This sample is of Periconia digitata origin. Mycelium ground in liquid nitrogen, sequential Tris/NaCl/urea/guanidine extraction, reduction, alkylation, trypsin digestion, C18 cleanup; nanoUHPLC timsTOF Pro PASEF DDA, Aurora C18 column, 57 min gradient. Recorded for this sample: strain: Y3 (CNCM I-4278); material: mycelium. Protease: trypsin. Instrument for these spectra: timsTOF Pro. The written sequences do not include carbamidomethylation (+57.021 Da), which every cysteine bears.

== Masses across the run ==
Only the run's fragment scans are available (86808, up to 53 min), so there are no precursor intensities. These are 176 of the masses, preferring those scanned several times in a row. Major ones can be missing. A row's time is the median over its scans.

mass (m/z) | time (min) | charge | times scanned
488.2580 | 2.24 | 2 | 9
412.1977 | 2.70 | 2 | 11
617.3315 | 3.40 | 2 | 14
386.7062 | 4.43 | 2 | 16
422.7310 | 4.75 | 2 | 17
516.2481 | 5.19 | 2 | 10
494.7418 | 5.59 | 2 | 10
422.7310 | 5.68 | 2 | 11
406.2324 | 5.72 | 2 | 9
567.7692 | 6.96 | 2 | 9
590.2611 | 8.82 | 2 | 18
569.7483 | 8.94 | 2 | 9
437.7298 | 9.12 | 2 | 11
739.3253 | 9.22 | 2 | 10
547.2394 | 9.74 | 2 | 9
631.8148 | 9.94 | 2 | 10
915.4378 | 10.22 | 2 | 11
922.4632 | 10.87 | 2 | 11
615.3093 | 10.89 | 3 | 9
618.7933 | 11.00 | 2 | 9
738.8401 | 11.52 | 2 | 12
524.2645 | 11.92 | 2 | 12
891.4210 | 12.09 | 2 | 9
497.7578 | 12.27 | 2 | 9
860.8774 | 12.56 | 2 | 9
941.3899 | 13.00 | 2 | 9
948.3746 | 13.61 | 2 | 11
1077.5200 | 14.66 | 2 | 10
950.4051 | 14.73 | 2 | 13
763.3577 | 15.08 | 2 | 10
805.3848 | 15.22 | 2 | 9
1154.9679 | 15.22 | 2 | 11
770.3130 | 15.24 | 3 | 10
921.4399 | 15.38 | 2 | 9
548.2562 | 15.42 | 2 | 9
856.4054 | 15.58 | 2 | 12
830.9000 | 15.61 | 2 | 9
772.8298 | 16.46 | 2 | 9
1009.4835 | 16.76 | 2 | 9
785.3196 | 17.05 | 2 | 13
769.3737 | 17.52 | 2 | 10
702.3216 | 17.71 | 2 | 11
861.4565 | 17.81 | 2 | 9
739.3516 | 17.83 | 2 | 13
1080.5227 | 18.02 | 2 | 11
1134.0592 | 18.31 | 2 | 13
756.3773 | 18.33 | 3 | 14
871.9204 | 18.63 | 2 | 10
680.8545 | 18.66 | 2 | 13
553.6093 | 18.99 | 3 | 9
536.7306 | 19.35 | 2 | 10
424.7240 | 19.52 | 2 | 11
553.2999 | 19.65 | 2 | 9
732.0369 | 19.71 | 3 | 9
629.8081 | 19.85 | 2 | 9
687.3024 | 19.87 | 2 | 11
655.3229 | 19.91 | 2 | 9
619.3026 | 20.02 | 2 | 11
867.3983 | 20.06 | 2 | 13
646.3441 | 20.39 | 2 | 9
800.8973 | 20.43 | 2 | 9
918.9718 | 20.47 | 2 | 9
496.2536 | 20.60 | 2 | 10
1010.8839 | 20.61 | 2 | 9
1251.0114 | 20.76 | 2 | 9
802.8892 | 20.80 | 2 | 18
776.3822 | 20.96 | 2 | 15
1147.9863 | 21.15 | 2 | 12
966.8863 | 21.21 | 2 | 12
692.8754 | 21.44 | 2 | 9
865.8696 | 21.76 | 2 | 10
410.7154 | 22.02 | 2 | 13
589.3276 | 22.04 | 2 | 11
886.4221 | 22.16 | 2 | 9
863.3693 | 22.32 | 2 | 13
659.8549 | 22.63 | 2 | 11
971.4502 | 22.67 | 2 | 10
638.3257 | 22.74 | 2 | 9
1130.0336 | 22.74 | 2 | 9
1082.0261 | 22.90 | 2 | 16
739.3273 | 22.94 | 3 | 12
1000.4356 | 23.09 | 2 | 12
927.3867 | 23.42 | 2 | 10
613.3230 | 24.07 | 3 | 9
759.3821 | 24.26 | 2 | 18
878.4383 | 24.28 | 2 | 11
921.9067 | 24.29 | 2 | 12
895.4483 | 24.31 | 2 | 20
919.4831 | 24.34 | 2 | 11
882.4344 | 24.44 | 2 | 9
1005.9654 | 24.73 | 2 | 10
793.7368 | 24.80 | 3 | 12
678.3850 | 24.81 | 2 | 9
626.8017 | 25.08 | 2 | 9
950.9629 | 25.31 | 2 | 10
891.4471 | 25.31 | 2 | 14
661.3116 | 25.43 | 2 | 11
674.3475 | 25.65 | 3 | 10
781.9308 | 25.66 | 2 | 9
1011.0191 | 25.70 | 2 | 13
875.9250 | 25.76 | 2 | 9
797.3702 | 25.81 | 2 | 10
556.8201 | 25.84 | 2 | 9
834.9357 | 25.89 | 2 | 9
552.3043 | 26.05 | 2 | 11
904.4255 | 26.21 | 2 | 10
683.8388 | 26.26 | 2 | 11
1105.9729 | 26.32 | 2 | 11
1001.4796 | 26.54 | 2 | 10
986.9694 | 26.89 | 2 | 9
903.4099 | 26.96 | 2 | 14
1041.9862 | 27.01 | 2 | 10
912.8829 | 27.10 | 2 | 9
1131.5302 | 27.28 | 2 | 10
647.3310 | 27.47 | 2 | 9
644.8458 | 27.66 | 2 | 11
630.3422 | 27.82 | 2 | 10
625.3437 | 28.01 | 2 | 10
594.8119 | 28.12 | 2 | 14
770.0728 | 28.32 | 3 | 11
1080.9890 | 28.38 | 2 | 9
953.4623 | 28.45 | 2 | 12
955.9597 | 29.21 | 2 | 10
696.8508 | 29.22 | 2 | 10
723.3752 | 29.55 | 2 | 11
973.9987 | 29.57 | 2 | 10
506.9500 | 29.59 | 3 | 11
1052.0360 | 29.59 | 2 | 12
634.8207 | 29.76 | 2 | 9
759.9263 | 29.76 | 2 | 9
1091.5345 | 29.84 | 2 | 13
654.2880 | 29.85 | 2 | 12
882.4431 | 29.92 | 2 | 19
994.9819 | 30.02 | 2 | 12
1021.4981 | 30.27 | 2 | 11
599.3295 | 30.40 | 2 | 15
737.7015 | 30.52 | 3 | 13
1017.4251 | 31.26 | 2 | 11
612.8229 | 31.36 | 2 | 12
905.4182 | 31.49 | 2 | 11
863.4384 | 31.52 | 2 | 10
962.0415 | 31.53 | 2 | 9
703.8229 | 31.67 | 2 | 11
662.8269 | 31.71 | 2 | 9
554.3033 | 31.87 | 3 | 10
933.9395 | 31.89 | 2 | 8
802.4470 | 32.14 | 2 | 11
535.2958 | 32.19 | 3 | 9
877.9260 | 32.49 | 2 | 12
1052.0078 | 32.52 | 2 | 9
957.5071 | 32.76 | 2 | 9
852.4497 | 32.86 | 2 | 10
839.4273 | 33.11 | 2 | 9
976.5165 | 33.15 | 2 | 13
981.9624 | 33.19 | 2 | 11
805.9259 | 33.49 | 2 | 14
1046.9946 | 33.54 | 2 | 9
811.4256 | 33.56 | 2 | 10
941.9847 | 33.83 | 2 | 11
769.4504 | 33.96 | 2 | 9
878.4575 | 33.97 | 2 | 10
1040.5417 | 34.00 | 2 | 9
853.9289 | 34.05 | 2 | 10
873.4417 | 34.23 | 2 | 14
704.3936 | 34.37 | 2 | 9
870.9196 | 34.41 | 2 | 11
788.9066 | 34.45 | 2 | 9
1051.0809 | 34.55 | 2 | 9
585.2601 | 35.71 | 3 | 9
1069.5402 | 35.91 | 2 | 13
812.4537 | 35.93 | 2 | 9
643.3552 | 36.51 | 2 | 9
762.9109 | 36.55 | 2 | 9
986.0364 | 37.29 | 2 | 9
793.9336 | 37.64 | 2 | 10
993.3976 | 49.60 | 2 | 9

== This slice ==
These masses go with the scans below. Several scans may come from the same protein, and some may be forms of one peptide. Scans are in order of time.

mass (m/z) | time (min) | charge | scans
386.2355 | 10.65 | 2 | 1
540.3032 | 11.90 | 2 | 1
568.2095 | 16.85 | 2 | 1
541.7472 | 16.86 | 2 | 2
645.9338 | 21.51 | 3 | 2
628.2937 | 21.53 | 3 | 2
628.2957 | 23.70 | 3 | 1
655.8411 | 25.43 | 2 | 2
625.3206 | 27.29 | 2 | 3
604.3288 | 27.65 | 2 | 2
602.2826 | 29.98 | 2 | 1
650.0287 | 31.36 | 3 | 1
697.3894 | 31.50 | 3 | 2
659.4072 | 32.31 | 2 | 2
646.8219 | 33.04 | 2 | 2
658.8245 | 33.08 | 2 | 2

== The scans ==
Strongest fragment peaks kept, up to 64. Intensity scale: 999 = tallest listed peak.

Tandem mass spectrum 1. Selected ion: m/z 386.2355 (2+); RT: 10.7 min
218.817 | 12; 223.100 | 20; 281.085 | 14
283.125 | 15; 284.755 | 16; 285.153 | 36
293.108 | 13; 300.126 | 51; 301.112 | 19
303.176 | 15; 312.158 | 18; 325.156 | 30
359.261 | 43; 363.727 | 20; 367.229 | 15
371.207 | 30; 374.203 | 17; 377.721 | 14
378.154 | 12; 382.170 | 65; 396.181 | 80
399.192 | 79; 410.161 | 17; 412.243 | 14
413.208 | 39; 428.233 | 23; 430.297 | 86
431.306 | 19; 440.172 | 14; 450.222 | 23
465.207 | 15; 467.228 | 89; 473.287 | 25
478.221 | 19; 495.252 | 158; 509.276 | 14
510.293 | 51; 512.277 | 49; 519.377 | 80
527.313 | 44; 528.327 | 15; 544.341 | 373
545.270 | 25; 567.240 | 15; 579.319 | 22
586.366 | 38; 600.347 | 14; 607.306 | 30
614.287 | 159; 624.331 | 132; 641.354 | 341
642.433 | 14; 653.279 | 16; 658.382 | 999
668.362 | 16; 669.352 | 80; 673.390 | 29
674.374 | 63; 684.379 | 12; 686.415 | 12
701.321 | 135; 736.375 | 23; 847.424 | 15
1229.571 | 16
Fragment annotation:
| m/z | ion |
|---|---|
| 285.153 | internal-NAV |
| 300.126 | internal-NNA |
| 359.261 | y3 |
| 377.721 | prec-NH3++ |
| 396.181 | b4-NH3 |
| 399.192 | internal-NNAV |
| 413.208 | b4 |
| 430.297 | y4 |
| 495.252 | b5-NH3 |
| 512.277 | b5 |
| 527.313 | y5-NH3 |
| 544.341 | y5 |
| 641.354 | y6-NH3 |
| 658.382 | y6 |
Call: LNNAVLK
Reliability: 95%
Also possible: n/a

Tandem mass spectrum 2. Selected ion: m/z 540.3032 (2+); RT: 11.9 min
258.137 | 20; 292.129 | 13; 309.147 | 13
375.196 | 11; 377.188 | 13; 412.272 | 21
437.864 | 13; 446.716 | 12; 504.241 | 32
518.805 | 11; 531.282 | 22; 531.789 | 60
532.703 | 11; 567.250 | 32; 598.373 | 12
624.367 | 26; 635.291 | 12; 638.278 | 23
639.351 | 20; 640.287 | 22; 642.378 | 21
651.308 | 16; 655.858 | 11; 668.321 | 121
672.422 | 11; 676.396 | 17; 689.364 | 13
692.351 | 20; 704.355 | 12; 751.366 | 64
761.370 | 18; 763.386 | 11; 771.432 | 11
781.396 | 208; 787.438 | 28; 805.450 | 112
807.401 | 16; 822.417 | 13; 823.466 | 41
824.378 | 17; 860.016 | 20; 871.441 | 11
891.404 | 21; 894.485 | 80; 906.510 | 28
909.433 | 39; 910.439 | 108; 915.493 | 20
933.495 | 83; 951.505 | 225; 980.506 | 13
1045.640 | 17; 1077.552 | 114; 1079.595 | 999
Fragment annotation:
| m/z | ion |
|---|---|
| 531.789 | prec-NH3++ |
| 624.367 | b6-H2O |
| 642.378 | b6 |
| 668.321 | y5 |
| 763.386 | y6-H2O |
| 781.396 | y6 |
| 787.438 | b7-H2O |
| 805.450 | b7 |
| 894.485 | y7 |
| 915.493 | b8-H2O |
| 933.495 | b8 |
| 951.505 | y8 |
| 1079.595 | prec |
Call: KGILETYQK
Reliability: 99%
Also possible: n/a

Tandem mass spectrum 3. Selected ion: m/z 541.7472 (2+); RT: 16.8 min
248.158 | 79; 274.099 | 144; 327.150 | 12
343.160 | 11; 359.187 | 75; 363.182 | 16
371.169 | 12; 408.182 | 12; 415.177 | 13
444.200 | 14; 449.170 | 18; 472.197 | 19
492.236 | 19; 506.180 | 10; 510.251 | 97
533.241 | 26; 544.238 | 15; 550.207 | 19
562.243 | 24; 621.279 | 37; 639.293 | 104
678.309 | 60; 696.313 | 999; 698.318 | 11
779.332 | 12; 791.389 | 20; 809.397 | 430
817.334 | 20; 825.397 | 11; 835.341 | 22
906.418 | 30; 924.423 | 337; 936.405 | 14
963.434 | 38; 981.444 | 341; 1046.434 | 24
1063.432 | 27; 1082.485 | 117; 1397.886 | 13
Fragment annotation:
| m/z | ion |
|---|---|
| 248.158 | y2 |
| 274.099 | b3 |
| 343.160 | internal-GDIG |
| 363.182 | y3 |
| 415.177 | internal-DIGE |
| 444.200 | b5 |
| 492.236 | y4-H2O |
| 510.251 | y4 |
| 533.241 | prec-NH3++ |
| 621.279 | y5-H2O |
| 639.293 | y5 |
| 678.309 | y6-H2O |
| 696.313 | y6 |
| 791.389 | y7-H2O |
| 809.397 | y7 |
| 817.334 | b8-H2O |
| 835.341 | b8 |
| 906.418 | y8-H2O |
| 924.423 | y8 |
| 963.434 | y9-H2O |
| 981.444 | y9 |
| 1082.485 | prec |
Call: TGDIGEFDTK
Reliability: 99%
Also possible: n/a

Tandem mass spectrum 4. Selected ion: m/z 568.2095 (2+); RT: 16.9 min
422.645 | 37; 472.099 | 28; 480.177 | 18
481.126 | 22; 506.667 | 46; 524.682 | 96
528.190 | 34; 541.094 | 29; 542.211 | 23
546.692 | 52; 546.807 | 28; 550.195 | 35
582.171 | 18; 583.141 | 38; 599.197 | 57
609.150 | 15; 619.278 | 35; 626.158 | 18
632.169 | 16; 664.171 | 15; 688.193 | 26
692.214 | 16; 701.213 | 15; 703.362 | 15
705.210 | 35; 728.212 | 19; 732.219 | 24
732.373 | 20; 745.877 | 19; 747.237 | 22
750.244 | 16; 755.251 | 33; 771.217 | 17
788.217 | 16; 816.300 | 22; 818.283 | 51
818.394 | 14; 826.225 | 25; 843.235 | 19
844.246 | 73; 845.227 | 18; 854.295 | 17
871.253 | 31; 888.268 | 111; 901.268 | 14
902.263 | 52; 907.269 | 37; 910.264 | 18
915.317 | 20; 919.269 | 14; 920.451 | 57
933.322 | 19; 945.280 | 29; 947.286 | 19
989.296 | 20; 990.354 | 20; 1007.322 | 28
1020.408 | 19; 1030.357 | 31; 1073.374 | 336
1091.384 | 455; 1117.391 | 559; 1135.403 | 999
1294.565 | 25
Fragment annotation: no assignments
Call: no peptide assigned

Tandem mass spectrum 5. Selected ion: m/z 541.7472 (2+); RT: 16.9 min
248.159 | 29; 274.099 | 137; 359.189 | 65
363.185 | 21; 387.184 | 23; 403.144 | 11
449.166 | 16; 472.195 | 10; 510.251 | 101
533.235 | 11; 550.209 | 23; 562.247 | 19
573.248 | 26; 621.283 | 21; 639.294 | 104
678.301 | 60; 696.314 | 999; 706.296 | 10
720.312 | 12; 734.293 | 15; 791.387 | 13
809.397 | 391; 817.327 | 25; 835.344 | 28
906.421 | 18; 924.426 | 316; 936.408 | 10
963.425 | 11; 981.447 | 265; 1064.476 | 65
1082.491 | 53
Same precursor as scan 3 and at about the same time. Recurring here: that scan's y2, y3, y4, y5, y6, y7, y8 and y9.
Fragment annotation:
| m/z | ion |
|---|---|
| 248.159 | y2 |
| 274.099 | b3 |
| 359.189 | a4 |
| 363.185 | y3 |
| 387.184 | b4 |
| 449.166 | internal-GEFD |
| 510.251 | y4 |
| 533.235 | prec-NH3++ |
| 573.248 | b6 |
| 621.283 | y5-H2O |
| 639.294 | y5 |
| 678.301 | y6-H2O |
| 696.314 | y6 |
| 720.312 | b7 |
| 791.387 | y7-H2O |
| 809.397 | y7 |
| 817.327 | b8-H2O |
| 835.344 | b8 |
| 906.421 | y8-H2O |
| 924.426 | y8 |
| 963.425 | y9-H2O |
| 981.447 | y9 |
| 1082.491 | prec |
Call: TGDIGEFDTK
Reliability: 99%
Also possible: n/a

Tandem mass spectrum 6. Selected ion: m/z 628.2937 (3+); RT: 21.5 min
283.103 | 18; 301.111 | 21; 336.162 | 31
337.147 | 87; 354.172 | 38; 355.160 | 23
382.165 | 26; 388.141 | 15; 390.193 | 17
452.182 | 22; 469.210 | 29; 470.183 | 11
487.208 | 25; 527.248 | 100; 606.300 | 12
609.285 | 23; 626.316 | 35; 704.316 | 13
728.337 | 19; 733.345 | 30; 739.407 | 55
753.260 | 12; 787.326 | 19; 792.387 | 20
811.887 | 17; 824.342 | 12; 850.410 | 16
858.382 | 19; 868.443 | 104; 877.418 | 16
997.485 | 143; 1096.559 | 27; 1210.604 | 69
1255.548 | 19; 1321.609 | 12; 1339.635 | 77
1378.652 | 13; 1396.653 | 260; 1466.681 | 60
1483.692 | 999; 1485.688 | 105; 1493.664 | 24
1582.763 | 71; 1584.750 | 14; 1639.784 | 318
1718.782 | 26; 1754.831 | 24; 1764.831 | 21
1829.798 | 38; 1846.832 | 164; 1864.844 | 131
Fragment annotation:
| m/z | ion |
|---|---|
| 283.103 | b3-H2O |
| 301.111 | b3 |
| 382.165 | b4-H2O |
| 388.141 | internal-SGEN |
| 390.193 | y3 |
| 469.210 | b5-H2O |
| 470.183 | b5-NH3 |
| 487.208 | b5 |
| 527.248 | y4 |
| 609.285 | y5-NH3 |
| 626.316 | y5 |
| 733.345 | y13-H2O++ |
| 739.407 | y6 |
| 787.326 | b8 |
| 811.887 | y15-NH3++ |
| 868.443 | y7 |
| 877.418 | y16++ |
| 997.485 | y8 |
| 1096.559 | y9 |
| 1210.604 | y10 |
| 1321.609 | y11-H2O |
| 1339.635 | y11 |
| 1378.652 | y12-H2O |
| 1396.653 | y12 |
| 1466.681 | y13-NH3 |
| 1483.692 | y13 |
| 1493.664 | b14 |
| 1582.763 | y14 |
| 1639.784 | y15 |
| 1718.782 | b16-H2O |
Call: ENGVSGENVEELVHNEK
Reliability: 99%
Also possible: n/a

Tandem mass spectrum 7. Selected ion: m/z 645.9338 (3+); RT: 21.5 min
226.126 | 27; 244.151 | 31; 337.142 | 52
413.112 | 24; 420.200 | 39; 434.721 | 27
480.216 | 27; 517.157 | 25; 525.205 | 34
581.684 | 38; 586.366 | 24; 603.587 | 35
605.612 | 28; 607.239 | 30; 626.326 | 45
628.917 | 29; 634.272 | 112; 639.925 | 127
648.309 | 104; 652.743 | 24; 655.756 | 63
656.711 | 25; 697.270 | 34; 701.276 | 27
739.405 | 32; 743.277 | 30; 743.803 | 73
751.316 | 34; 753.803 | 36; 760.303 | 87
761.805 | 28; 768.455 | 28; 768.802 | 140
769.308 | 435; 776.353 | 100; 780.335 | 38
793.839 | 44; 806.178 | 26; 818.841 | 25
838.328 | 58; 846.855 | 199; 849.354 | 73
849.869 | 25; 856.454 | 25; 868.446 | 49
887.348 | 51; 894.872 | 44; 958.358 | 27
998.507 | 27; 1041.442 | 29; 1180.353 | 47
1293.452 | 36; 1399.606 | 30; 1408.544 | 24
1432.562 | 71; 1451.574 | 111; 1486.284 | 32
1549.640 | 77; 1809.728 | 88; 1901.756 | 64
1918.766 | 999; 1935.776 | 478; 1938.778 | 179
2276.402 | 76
Fragment annotation:
| m/z | ion |
|---|---|
| 434.721 | y7++ |
| 480.216 | internal-VHNE |
| 626.326 | y5 |
| 639.925 | prec-H2O+++ |
| 739.405 | y6 |
| 760.303 | y13-NH3++ |
| 768.802 | y13++ |
| 769.308 | b8-H2O |
| 838.328 | y15-NH3++ |
| 846.855 | y15++ |
| 868.446 | y7 |
| 894.872 | y16-H2O++ |
| 1180.353 | b11-NH3 |
| 1293.452 | b12-NH3 |
| 1432.562 | y12-NH3 |
| 1935.776 | prec |
Call: ENGVSGENVEELVHNEK and an iron(III) ion in place of three protons (+52.911 Da), position not fixed by the fragments
Reliability: 40%
Also possible: n/a

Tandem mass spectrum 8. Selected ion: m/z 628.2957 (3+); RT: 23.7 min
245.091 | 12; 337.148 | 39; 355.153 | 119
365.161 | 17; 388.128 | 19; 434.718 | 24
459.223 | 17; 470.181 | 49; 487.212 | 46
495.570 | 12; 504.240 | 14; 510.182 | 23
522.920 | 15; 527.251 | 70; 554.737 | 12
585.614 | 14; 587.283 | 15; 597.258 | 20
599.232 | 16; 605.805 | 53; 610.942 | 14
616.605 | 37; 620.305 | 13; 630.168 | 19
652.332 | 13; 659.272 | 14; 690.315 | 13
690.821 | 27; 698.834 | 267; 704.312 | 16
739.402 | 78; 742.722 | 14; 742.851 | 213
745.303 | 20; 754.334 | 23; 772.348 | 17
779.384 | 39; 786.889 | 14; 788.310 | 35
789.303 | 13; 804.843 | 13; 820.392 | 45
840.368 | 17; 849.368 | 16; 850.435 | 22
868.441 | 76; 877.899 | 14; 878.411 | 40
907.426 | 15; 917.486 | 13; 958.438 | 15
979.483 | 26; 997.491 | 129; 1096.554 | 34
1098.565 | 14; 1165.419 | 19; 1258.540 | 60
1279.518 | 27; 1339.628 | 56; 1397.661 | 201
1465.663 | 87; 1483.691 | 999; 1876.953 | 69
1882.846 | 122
The same precursor as scan 6, but 2 min later. Recurring here: scan 6's b5, y4, y6, y7, y8, y9, y11 and y13.
Fragment annotation:
| m/z | ion |
|---|---|
| 434.718 | y7++ |
| 470.181 | b5-NH3 |
| 487.212 | b5 |
| 527.251 | y4 |
| 605.805 | y10++ |
| 690.315 | y12-NH3++ |
| 698.834 | y12++ |
| 739.402 | y6 |
| 820.392 | y15++ |
| 850.435 | y7-H2O |
| 868.441 | y7 |
| 979.483 | y8-H2O |
| 997.491 | y8 |
| 1096.554 | y9 |
| 1339.628 | y11 |
| 1465.663 | y13-H2O |
| 1483.691 | y13 |
Call: ENGVSGENVEELVHNEK
Reliability: 99%
Also possible: n/a

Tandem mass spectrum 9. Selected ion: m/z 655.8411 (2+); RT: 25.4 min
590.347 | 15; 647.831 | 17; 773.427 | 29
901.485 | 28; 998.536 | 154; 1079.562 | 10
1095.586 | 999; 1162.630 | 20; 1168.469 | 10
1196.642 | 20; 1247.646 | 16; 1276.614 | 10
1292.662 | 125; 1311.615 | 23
Fragment annotation:
| m/z | ion |
|---|---|
| 773.427 | y6 |
| 901.485 | y7 |
| 998.536 | y8 |
| 1095.586 | y9 |
| 1196.642 | y10 |
Call: NTPPQGEIWIR
Reliability: 99%
Also possible: n/a

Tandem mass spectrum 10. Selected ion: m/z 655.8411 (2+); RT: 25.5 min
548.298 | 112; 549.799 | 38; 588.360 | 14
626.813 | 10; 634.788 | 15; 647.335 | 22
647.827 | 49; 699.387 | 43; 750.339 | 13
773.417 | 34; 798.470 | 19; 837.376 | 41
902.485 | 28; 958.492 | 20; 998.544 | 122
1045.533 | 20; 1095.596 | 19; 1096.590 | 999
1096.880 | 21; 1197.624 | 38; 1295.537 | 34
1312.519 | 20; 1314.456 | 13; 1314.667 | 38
Same precursor as scan 9 and at about the same time. Recurring here: that scan's y6, y8 and y9.
Fragment annotation:
| m/z | ion |
|---|---|
| 548.298 | y9++ |
| 647.335 | prec-NH3++ |
| 699.387 | y5-NH3 |
| 773.417 | y6 |
| 998.544 | y8 |
| 1095.596 | y9 |
Call: NTPPQGEIWIR
Reliability: 90%
Also possible: n/a

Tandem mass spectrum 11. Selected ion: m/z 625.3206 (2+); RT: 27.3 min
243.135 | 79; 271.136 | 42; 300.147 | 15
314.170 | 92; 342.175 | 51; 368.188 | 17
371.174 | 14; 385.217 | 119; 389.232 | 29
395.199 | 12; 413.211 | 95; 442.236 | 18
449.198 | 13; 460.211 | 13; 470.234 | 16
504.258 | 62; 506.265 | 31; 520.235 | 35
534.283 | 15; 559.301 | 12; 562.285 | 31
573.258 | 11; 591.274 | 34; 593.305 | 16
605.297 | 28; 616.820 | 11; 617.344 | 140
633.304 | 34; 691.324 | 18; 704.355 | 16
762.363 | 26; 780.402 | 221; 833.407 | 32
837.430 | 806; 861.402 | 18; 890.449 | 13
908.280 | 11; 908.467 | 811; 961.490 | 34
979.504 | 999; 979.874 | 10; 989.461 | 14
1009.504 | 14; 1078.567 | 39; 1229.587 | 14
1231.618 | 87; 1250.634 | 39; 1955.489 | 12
Fragment annotation:
| m/z | ion |
|---|---|
| 271.136 | b4 |
| 342.175 | b5 |
| 385.217 | a6 |
| 389.232 | y3 |
| 395.199 | b6-H2O |
| 413.211 | b6 |
| 442.236 | a7 |
| 449.198 | internal-GYLD |
| 470.234 | b7 |
| 504.258 | y4 |
| 559.301 | y11-H2O++ |
| 605.297 | a8 |
| 617.344 | y5 |
| 633.304 | b8 |
| 780.402 | y6 |
| 833.407 | a10 |
| 837.430 | y7 |
| 861.402 | b10 |
| 890.449 | y8-H2O |
| 908.467 | y8 |
| 961.490 | y9-H2O |
| 979.504 | y9 |
| 1078.567 | y10 |
Call: GGGVAAGYLDLEK
Reliability: 99%
Also possible: n/a

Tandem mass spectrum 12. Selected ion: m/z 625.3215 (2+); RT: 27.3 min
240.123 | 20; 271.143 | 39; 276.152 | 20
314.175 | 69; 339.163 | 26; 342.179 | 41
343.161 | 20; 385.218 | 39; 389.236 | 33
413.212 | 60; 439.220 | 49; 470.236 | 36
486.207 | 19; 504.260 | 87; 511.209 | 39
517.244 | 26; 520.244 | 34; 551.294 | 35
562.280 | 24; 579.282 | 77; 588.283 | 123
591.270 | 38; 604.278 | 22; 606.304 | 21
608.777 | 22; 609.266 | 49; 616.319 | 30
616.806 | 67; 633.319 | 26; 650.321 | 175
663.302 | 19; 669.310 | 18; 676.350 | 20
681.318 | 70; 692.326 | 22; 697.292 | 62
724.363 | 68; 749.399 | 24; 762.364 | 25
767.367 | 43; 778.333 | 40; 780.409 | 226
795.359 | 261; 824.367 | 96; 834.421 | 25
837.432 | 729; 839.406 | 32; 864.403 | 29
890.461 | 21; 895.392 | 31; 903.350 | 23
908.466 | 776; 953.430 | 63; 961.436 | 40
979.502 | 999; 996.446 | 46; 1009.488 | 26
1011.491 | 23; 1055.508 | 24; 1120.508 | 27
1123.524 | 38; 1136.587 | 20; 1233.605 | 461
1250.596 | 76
Same precursor as scan 11 and at about the same time. Recurring here: that scan's b6, b7, y3, y4, y6, y7, y8 and y9.
Fragment annotation:
| m/z | ion |
|---|---|
| 271.143 | b4 |
| 276.152 | y2 |
| 342.179 | b5 |
| 385.218 | a6 |
| 389.236 | y3 |
| 413.212 | b6 |
| 470.236 | b7 |
| 504.260 | y4 |
| 616.319 | prec-H2O++ |
| 616.806 | prec-NH3++ |
| 780.409 | y6 |
| 837.432 | y7 |
| 890.461 | y8-H2O |
| 908.466 | y8 |
| 979.502 | y9 |
Call: GGGVAAGYLDLEK
Reliability: 99%
Also possible: n/a
Probable second peptide in the scan: HEAAAVAVDTLNETEFR [z=3] - b6 579.282, b7 650.321, y5 681.318, y6 795.359, y8 1009.488

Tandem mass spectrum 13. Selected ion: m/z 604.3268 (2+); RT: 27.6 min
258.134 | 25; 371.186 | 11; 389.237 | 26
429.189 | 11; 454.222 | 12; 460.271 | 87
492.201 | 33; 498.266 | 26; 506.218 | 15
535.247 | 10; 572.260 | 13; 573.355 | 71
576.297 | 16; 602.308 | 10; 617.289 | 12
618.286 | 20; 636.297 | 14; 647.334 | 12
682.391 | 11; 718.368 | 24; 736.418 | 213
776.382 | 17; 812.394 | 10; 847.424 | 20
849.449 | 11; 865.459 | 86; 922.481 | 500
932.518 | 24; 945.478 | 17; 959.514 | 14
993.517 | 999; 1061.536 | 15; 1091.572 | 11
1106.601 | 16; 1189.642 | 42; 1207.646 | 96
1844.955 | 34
Fragment annotation:
| m/z | ion |
|---|---|
| 389.237 | y3 |
| 454.222 | b5-H2O |
| 460.271 | y4 |
| 573.355 | y5 |
| 617.289 | b6-H2O |
| 736.418 | y6 |
| 865.459 | y7 |
| 922.481 | y8 |
| 993.517 | y9 |
| 1061.536 | b10 |
| 1106.601 | y10 |
| 1207.646 | prec |
Call: TLAGEYIALEK
Reliability: 99%
Also possible: n/a

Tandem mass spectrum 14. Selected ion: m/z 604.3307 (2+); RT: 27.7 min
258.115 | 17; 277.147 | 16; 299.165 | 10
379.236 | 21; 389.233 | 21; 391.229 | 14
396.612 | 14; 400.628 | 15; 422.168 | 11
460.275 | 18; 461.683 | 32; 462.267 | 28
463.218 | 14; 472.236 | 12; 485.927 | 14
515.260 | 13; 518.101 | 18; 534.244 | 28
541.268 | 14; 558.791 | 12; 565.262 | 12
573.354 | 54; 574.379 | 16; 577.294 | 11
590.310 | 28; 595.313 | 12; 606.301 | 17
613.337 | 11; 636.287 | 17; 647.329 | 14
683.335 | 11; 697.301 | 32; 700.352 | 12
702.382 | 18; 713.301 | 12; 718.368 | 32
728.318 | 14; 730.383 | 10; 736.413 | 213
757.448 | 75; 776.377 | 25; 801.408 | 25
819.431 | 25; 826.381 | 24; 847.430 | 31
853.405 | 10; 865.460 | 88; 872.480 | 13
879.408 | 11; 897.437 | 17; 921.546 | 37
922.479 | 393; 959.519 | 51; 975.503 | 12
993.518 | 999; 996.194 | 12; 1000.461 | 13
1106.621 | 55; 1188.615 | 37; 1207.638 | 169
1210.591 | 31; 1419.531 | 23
Same precursor as scan 13 and at about the same time. Shared peaks include that scan's y3, y4, y5, y6, y7, y8, y9 and y10.
Fragment annotation:
| m/z | ion |
|---|---|
| 389.233 | y3 |
| 460.275 | y4 |
| 463.218 | internal-GEYI |
| 472.236 | b5 |
| 573.354 | y5 |
| 595.313 | prec-H2O++ |
| 730.383 | b7-H2O |
| 736.413 | y6 |
| 801.408 | b8-H2O |
| 819.431 | b8 |
| 865.460 | y7 |
| 922.479 | y8 |
| 975.503 | y9-H2O |
| 993.518 | y9 |
| 1106.621 | y10 |
Call: TLAGEYIALEK
Reliability: 99%
Also possible: n/a

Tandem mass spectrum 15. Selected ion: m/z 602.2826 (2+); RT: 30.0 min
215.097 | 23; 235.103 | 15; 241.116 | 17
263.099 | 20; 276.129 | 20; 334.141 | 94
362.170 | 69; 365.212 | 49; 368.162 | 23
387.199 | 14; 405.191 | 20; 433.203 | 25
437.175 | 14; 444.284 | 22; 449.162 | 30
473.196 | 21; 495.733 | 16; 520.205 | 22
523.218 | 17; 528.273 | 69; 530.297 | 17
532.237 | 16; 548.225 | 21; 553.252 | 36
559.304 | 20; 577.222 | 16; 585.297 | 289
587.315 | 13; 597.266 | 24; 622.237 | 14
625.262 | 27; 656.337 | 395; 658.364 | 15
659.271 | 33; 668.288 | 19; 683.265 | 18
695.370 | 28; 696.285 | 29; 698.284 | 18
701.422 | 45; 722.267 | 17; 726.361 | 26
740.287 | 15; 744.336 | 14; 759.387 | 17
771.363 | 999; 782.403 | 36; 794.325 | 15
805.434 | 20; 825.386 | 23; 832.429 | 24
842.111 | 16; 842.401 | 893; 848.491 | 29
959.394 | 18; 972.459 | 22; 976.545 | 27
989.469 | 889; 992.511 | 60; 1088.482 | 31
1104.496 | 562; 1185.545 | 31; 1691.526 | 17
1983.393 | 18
Fragment annotation:
| m/z | ion |
|---|---|
| 263.099 | internal-DF |
| 362.170 | b3 |
| 365.212 | y3 |
| 433.203 | b4 |
| 449.162 | internal-DFAD |
| 528.273 | y4 |
| 548.225 | b5 |
| 585.297 | y5 |
| 656.337 | y6 |
| 771.363 | y7 |
| 825.386 | y8-NH3 |
| 842.401 | y8 |
| 989.469 | y9 |
| 1104.496 | y10 |
Call: VDFADAGYFAK
Reliability: 99%
Also possible: n/a

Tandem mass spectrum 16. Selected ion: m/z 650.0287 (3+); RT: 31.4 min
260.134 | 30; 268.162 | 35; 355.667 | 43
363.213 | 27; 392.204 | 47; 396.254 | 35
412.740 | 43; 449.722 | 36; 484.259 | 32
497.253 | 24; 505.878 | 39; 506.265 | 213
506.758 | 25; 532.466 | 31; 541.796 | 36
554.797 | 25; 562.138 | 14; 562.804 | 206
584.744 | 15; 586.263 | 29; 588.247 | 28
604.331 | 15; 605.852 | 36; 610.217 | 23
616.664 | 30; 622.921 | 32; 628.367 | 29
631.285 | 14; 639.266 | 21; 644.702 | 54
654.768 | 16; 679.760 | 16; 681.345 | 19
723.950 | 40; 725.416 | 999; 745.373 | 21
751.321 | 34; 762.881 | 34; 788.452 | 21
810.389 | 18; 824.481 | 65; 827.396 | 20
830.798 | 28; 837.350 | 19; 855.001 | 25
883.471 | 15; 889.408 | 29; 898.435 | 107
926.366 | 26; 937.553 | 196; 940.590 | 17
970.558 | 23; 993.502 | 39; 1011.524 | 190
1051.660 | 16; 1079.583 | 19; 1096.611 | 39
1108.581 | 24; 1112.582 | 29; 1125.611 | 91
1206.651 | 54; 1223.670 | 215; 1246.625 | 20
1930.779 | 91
Fragment annotation:
| m/z | ion |
|---|---|
| 268.162 | internal-PVA |
| 355.667 | b6-H2O++ |
| 363.213 | y7++ |
| 396.254 | internal-KPVA |
| 412.740 | y8++ |
| 449.722 | b8++ |
| 497.253 | b9-H2O++ |
| 506.265 | b9++ |
| 562.804 | b10++ |
| 628.367 | y6 |
| 631.285 | b5 |
| 725.416 | y7 |
| 810.389 | b7-NH3 |
| 824.481 | y8 |
| 827.396 | b7 |
| 898.435 | b8 |
| 937.553 | y9 |
| 993.502 | b9-H2O |
| 1011.524 | b9 |
| 1206.651 | b11-NH3 |
| 1223.670 | b11 |
Call: QDQMKPVAIIVPAEPALK
Reliability: 90%
Also possible: n/a

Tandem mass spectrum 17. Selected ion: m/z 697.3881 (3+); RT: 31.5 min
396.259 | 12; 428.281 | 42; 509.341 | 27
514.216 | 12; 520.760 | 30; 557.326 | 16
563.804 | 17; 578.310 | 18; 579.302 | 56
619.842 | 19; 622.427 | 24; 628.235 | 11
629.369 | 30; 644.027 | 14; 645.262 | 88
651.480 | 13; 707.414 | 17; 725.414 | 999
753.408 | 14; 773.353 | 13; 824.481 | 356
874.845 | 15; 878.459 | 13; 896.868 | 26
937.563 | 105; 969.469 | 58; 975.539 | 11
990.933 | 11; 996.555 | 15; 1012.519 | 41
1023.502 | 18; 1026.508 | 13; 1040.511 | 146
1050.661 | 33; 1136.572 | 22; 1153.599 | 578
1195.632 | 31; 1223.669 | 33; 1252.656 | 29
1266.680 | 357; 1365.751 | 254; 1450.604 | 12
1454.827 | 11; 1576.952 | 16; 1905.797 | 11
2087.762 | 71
Compared with scan 16, the neutral mass is about 142.08 Da heavier. Shared peaks include scan 16's y7, y8 and y9. Shifted by that mass, divided by the ion's charge: that scan's b5 to 773.353 (b7 here), b7 to 969.469 (b9 here), b8 to 1040.511 (b10 here), b8++ to 520.760 (b10++ here), b9 to 1153.599 (b11 here).
Fragment annotation:
| m/z | ion |
|---|---|
| 396.259 | internal-KPVA |
| 428.281 | y4 |
| 514.216 | b5 |
| 520.760 | b10++ |
| 557.326 | y5 |
| 628.235 | b6-NH3 |
| 645.262 | b6 |
| 707.414 | y7-H2O |
| 725.414 | y7 |
| 773.353 | b7 |
| 824.481 | y8 |
| 937.563 | y9 |
| 969.469 | b9 |
| 1012.519 | a10 |
| 1023.502 | b10-NH3 |
| 1040.511 | b10 |
| 1050.661 | y10 |
| 1136.572 | b11-NH3 |
| 1153.599 | b11 |
| 1266.680 | b12 |
| 1365.751 | b13 |
| 1576.952 | y15 |
Call: AAQDQMKPVAIIVPAEPALK
Reliability: 99%
Also possible: n/a

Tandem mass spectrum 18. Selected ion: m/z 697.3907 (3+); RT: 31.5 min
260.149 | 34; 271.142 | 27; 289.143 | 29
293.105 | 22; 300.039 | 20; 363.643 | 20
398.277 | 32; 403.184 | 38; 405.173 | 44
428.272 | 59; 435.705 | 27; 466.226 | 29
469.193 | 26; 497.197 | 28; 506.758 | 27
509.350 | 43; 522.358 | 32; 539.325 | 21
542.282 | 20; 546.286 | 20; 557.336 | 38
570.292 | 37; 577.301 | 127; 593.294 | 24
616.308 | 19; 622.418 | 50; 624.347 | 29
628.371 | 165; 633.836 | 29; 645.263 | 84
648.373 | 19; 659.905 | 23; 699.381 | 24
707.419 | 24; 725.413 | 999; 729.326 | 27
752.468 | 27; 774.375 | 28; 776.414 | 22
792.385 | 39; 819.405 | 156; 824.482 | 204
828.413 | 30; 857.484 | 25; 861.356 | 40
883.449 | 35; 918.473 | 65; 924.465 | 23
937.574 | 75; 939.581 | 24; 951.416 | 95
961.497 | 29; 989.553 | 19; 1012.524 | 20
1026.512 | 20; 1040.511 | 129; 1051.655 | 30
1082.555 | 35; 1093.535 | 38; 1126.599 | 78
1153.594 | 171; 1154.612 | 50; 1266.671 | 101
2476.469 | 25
The same precursor as scan 17 and at about the same time. Recurring here: scan 17's b6, b10, b11, b12, y5, y7, y8 and y9.
Fragment annotation:
| m/z | ion |
|---|---|
| 271.142 | b3 |
| 435.705 | b8++ |
| 466.226 | internal-PAEPA |
| 497.197 | b5-NH3 |
| 539.325 | y5-H2O |
| 557.336 | y5 |
| 577.301 | b11++ |
| 628.371 | y6 |
| 633.836 | b12++ |
| 645.263 | b6 |
| 707.419 | y7-H2O |
| 725.413 | y7 |
| 824.482 | y8 |
| 937.574 | y9 |
| 1040.511 | b10 |
| 1153.594 | b11 |
| 1266.671 | b12 |
Call: AAQDQMKPVAIIVPAEPALK
Reliability: 90%
Also possible: n/a

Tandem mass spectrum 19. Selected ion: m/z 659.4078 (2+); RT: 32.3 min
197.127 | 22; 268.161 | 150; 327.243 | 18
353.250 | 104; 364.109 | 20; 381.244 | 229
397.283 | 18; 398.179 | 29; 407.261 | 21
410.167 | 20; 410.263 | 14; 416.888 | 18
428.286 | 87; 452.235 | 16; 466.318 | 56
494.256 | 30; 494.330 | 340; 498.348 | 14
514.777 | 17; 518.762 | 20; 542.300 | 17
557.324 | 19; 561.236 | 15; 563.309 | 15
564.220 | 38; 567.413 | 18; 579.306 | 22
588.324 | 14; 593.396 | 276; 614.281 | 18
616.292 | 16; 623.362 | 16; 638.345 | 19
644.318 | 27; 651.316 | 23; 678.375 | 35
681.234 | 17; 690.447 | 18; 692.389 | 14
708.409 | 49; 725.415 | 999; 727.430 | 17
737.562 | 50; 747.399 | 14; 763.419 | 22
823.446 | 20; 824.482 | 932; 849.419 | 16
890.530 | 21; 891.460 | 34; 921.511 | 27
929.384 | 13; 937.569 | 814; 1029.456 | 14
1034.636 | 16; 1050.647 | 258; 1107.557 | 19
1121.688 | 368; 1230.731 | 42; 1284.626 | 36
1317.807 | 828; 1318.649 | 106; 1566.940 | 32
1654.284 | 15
Against scan 16, this peptide measures about 630.26 Da lighter. Shared peaks include that scan's y7, y8 and y9. Shifted by that mass: that scan's b7 to 197.127 (b2 here), b11 to 593.396 (b6 here).
Fragment annotation:
| m/z | ion |
|---|---|
| 197.127 | b2 |
| 268.161 | b3 |
| 353.250 | a4 |
| 381.244 | b4 |
| 428.286 | y4 |
| 494.330 | b5 |
| 557.324 | y5 |
| 579.306 | internal-PAEPAL |
| 593.396 | b6 |
| 690.447 | b7 |
| 725.415 | y7 |
| 824.482 | y8 |
| 890.530 | b9 |
| 937.569 | y9 |
| 1050.647 | y10 |
| 1121.688 | y11 |
| 1317.807 | prec |
Call: PVAIIVPAEPALK
Reliability: 99%
Also possible: n/a

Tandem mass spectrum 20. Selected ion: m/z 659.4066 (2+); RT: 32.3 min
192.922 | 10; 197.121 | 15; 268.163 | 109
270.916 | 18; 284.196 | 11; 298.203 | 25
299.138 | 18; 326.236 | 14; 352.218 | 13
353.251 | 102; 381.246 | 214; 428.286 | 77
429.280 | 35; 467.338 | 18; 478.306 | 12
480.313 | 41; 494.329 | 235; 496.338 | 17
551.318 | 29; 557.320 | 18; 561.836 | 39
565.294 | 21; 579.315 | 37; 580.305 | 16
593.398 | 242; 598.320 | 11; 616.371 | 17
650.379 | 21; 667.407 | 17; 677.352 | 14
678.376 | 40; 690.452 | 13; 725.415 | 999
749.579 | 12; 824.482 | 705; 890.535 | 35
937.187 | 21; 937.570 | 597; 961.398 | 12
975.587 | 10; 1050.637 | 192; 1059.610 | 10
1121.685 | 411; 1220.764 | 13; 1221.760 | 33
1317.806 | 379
The same precursor as scan 19 and at about the same time. The peaks in common include scan 19's b9, y4, y5, y7, y8, y9, y10 and y11.
Fragment annotation:
| m/z | ion |
|---|---|
| 268.163 | b3 |
| 284.196 | internal-VAI |
| 353.251 | a4 |
| 381.246 | b4 |
| 428.286 | y4 |
| 494.329 | b5 |
| 557.320 | y5 |
| 593.398 | b6 |
| 690.452 | b7 |
| 725.415 | y7 |
| 824.482 | y8 |
| 890.535 | b9 |
| 937.570 | y9 |
| 1050.637 | y10 |
| 1121.685 | y11 |
| 1220.764 | y12 |
| 1317.806 | prec |
Call: PVAIIVPAEPALK
Reliability: 99%
Also possible: n/a

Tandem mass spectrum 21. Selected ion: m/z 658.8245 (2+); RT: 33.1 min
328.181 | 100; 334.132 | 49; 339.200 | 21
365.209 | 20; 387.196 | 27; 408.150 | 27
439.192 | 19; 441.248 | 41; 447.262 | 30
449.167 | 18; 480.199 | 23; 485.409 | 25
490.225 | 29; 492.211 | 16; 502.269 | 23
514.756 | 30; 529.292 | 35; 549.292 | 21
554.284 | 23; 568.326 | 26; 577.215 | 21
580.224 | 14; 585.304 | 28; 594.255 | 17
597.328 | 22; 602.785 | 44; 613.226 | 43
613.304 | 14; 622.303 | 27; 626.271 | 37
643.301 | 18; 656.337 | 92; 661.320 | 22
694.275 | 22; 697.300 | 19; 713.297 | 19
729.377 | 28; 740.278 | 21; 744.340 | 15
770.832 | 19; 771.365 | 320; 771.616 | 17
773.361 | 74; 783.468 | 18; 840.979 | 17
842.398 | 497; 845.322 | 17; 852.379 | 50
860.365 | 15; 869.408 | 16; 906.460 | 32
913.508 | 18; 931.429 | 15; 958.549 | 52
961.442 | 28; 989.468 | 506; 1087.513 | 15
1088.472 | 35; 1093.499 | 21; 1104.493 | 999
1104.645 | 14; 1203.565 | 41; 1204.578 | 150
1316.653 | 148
Compared with scan 15, this peptide measures about 113.08 Da heavier. Shared peaks include scan 15's y5, y6, y7, y8, y9 and y10. Moved by the same mass: that scan's b5 to 661.320 (b6 here).
Fragment annotation:
| m/z | ion |
|---|---|
| 328.181 | b3 |
| 439.192 | internal-AGYF |
| 449.167 | internal-DFAD |
| 585.304 | y5 |
| 643.301 | b6-H2O |
| 656.337 | y6 |
| 661.320 | b6 |
| 771.365 | y7 |
| 842.398 | y8 |
| 989.468 | y9 |
| 1104.493 | y10 |
| 1203.565 | y11 |
| 1316.653 | prec |
Call: LVDFADAGYFAK
Reliability: 99%
Also possible: n/a

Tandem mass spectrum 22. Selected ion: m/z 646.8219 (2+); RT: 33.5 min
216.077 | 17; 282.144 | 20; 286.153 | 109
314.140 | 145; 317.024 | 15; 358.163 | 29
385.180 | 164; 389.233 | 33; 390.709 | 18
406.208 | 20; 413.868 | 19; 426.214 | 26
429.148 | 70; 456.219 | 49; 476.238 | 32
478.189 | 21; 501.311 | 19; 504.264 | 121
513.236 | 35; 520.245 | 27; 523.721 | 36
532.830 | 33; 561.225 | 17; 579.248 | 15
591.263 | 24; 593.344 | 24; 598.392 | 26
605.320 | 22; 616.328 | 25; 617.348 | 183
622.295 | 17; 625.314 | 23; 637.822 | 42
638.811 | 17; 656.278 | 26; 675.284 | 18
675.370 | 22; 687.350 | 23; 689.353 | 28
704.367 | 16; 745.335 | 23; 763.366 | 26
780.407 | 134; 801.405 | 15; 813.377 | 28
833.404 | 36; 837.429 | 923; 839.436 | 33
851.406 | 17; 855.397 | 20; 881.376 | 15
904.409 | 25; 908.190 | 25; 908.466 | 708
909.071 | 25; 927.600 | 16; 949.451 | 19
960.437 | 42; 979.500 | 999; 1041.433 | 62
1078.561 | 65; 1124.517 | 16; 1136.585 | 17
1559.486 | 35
Against scan 12, the neutral mass is about 43.00 Da heavier. Recurring here: that scan's y3, y4, y6, y7, y8 and y9. Moved by the same mass: scan 12's b4 to 314.140, b5 to 385.180, b6 to 456.219, b7 to 513.236.
Fragment annotation:
| m/z | ion |
|---|---|
| 314.140 | b4 |
| 385.180 | b5 |
| 389.233 | y3 |
| 390.709 | y6++ |
| 456.219 | b6 |
| 504.264 | y4 |
| 513.236 | b7 |
| 617.348 | y5 |
| 637.822 | prec-H2O++ |
| 780.407 | y6 |
| 837.429 | y7 |
| 904.409 | b10 |
| 908.466 | y8 |
| 979.500 | y9 |
| 1078.561 | y10 |
Call: (carb)-GGGVAAGYLDLEK
Reliability: 85%
Also possible: n/a

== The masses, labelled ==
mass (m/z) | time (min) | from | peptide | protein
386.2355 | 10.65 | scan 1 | LNNAVLK | AMP-dependent synthetase/ligase domain-containing protein (A0A9W4XQP1)
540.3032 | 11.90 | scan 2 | KGILETYQK | AMP-dependent synthetase/ligase domain-containing protein (A0A9W4XQP1)
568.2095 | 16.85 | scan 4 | no label | -
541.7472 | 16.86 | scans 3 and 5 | TGDIGEFDTK | AMP-dependent synthetase/ligase domain-containing protein (A0A9W4XQP1)
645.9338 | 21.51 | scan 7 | ENGVSGENVEELVHNEK with an iron(III) ion in place of three protons (+52.911 Da); the site is not settled (only a guess) | AMP-dependent synthetase/ligase domain-containing protein (A0A9W4XQP1), if the peptide is right
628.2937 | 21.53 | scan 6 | ENGVSGENVEELVHNEK | AMP-dependent synthetase/ligase domain-containing protein (A0A9W4XQP1)
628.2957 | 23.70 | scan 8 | ENGVSGENVEELVHNEK | AMP-dependent synthetase/ligase domain-containing protein (A0A9W4XQP1)
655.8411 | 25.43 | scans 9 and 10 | NTPPQGEIWIR | AMP-dependent synthetase/ligase domain-containing protein (A0A9W4XQP1)
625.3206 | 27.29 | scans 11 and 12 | GGGVAAGYLDLEK | AMP-dependent synthetase/ligase domain-containing protein (A0A9W4XQP1)
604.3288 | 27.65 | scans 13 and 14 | TLAGEYIALEK | AMP-dependent synthetase/ligase domain-containing protein (A0A9W4XQP1)
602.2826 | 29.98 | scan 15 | VDFADAGYFAK | AMP-dependent synthetase/ligase domain-containing protein (A0A9W4XQP1)
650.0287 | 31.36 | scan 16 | QDQMKPVAIIVPAEPALK | AMP-dependent synthetase/ligase domain-containing protein (A0A9W4XQP1)
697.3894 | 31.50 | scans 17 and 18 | AAQDQMKPVAIIVPAEPALK | AMP-dependent synthetase/ligase domain-containing protein (A0A9W4XQP1)
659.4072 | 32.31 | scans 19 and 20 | PVAIIVPAEPALK | AMP-dependent synthetase/ligase domain-containing protein (A0A9W4XQP1)
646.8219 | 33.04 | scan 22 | (carb)-GGGVAAGYLDLEK | AMP-dependent synthetase/ligase domain-containing protein (A0A9W4XQP1)
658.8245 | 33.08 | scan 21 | LVDFADAGYFAK | AMP-dependent synthetase/ligase domain-containing protein (A0A9W4XQP1)

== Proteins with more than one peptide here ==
- Scans 1, 2, 3, 5, 6, 8, 9, 10, 11, 12, 13, 14, 15, 16, 17, 18, 19, 20, 21 and 22: 12 peptides of AMP-dependent synthetase/ligase domain-containing protein (PDIGIT_LOCUS10253, A0A9W4XQP1). These scans cover residues 488-523, 537-546, 561-571, 589-608, 613-636 and 679-687 of its 695 residues. Scan 7 may belong here too.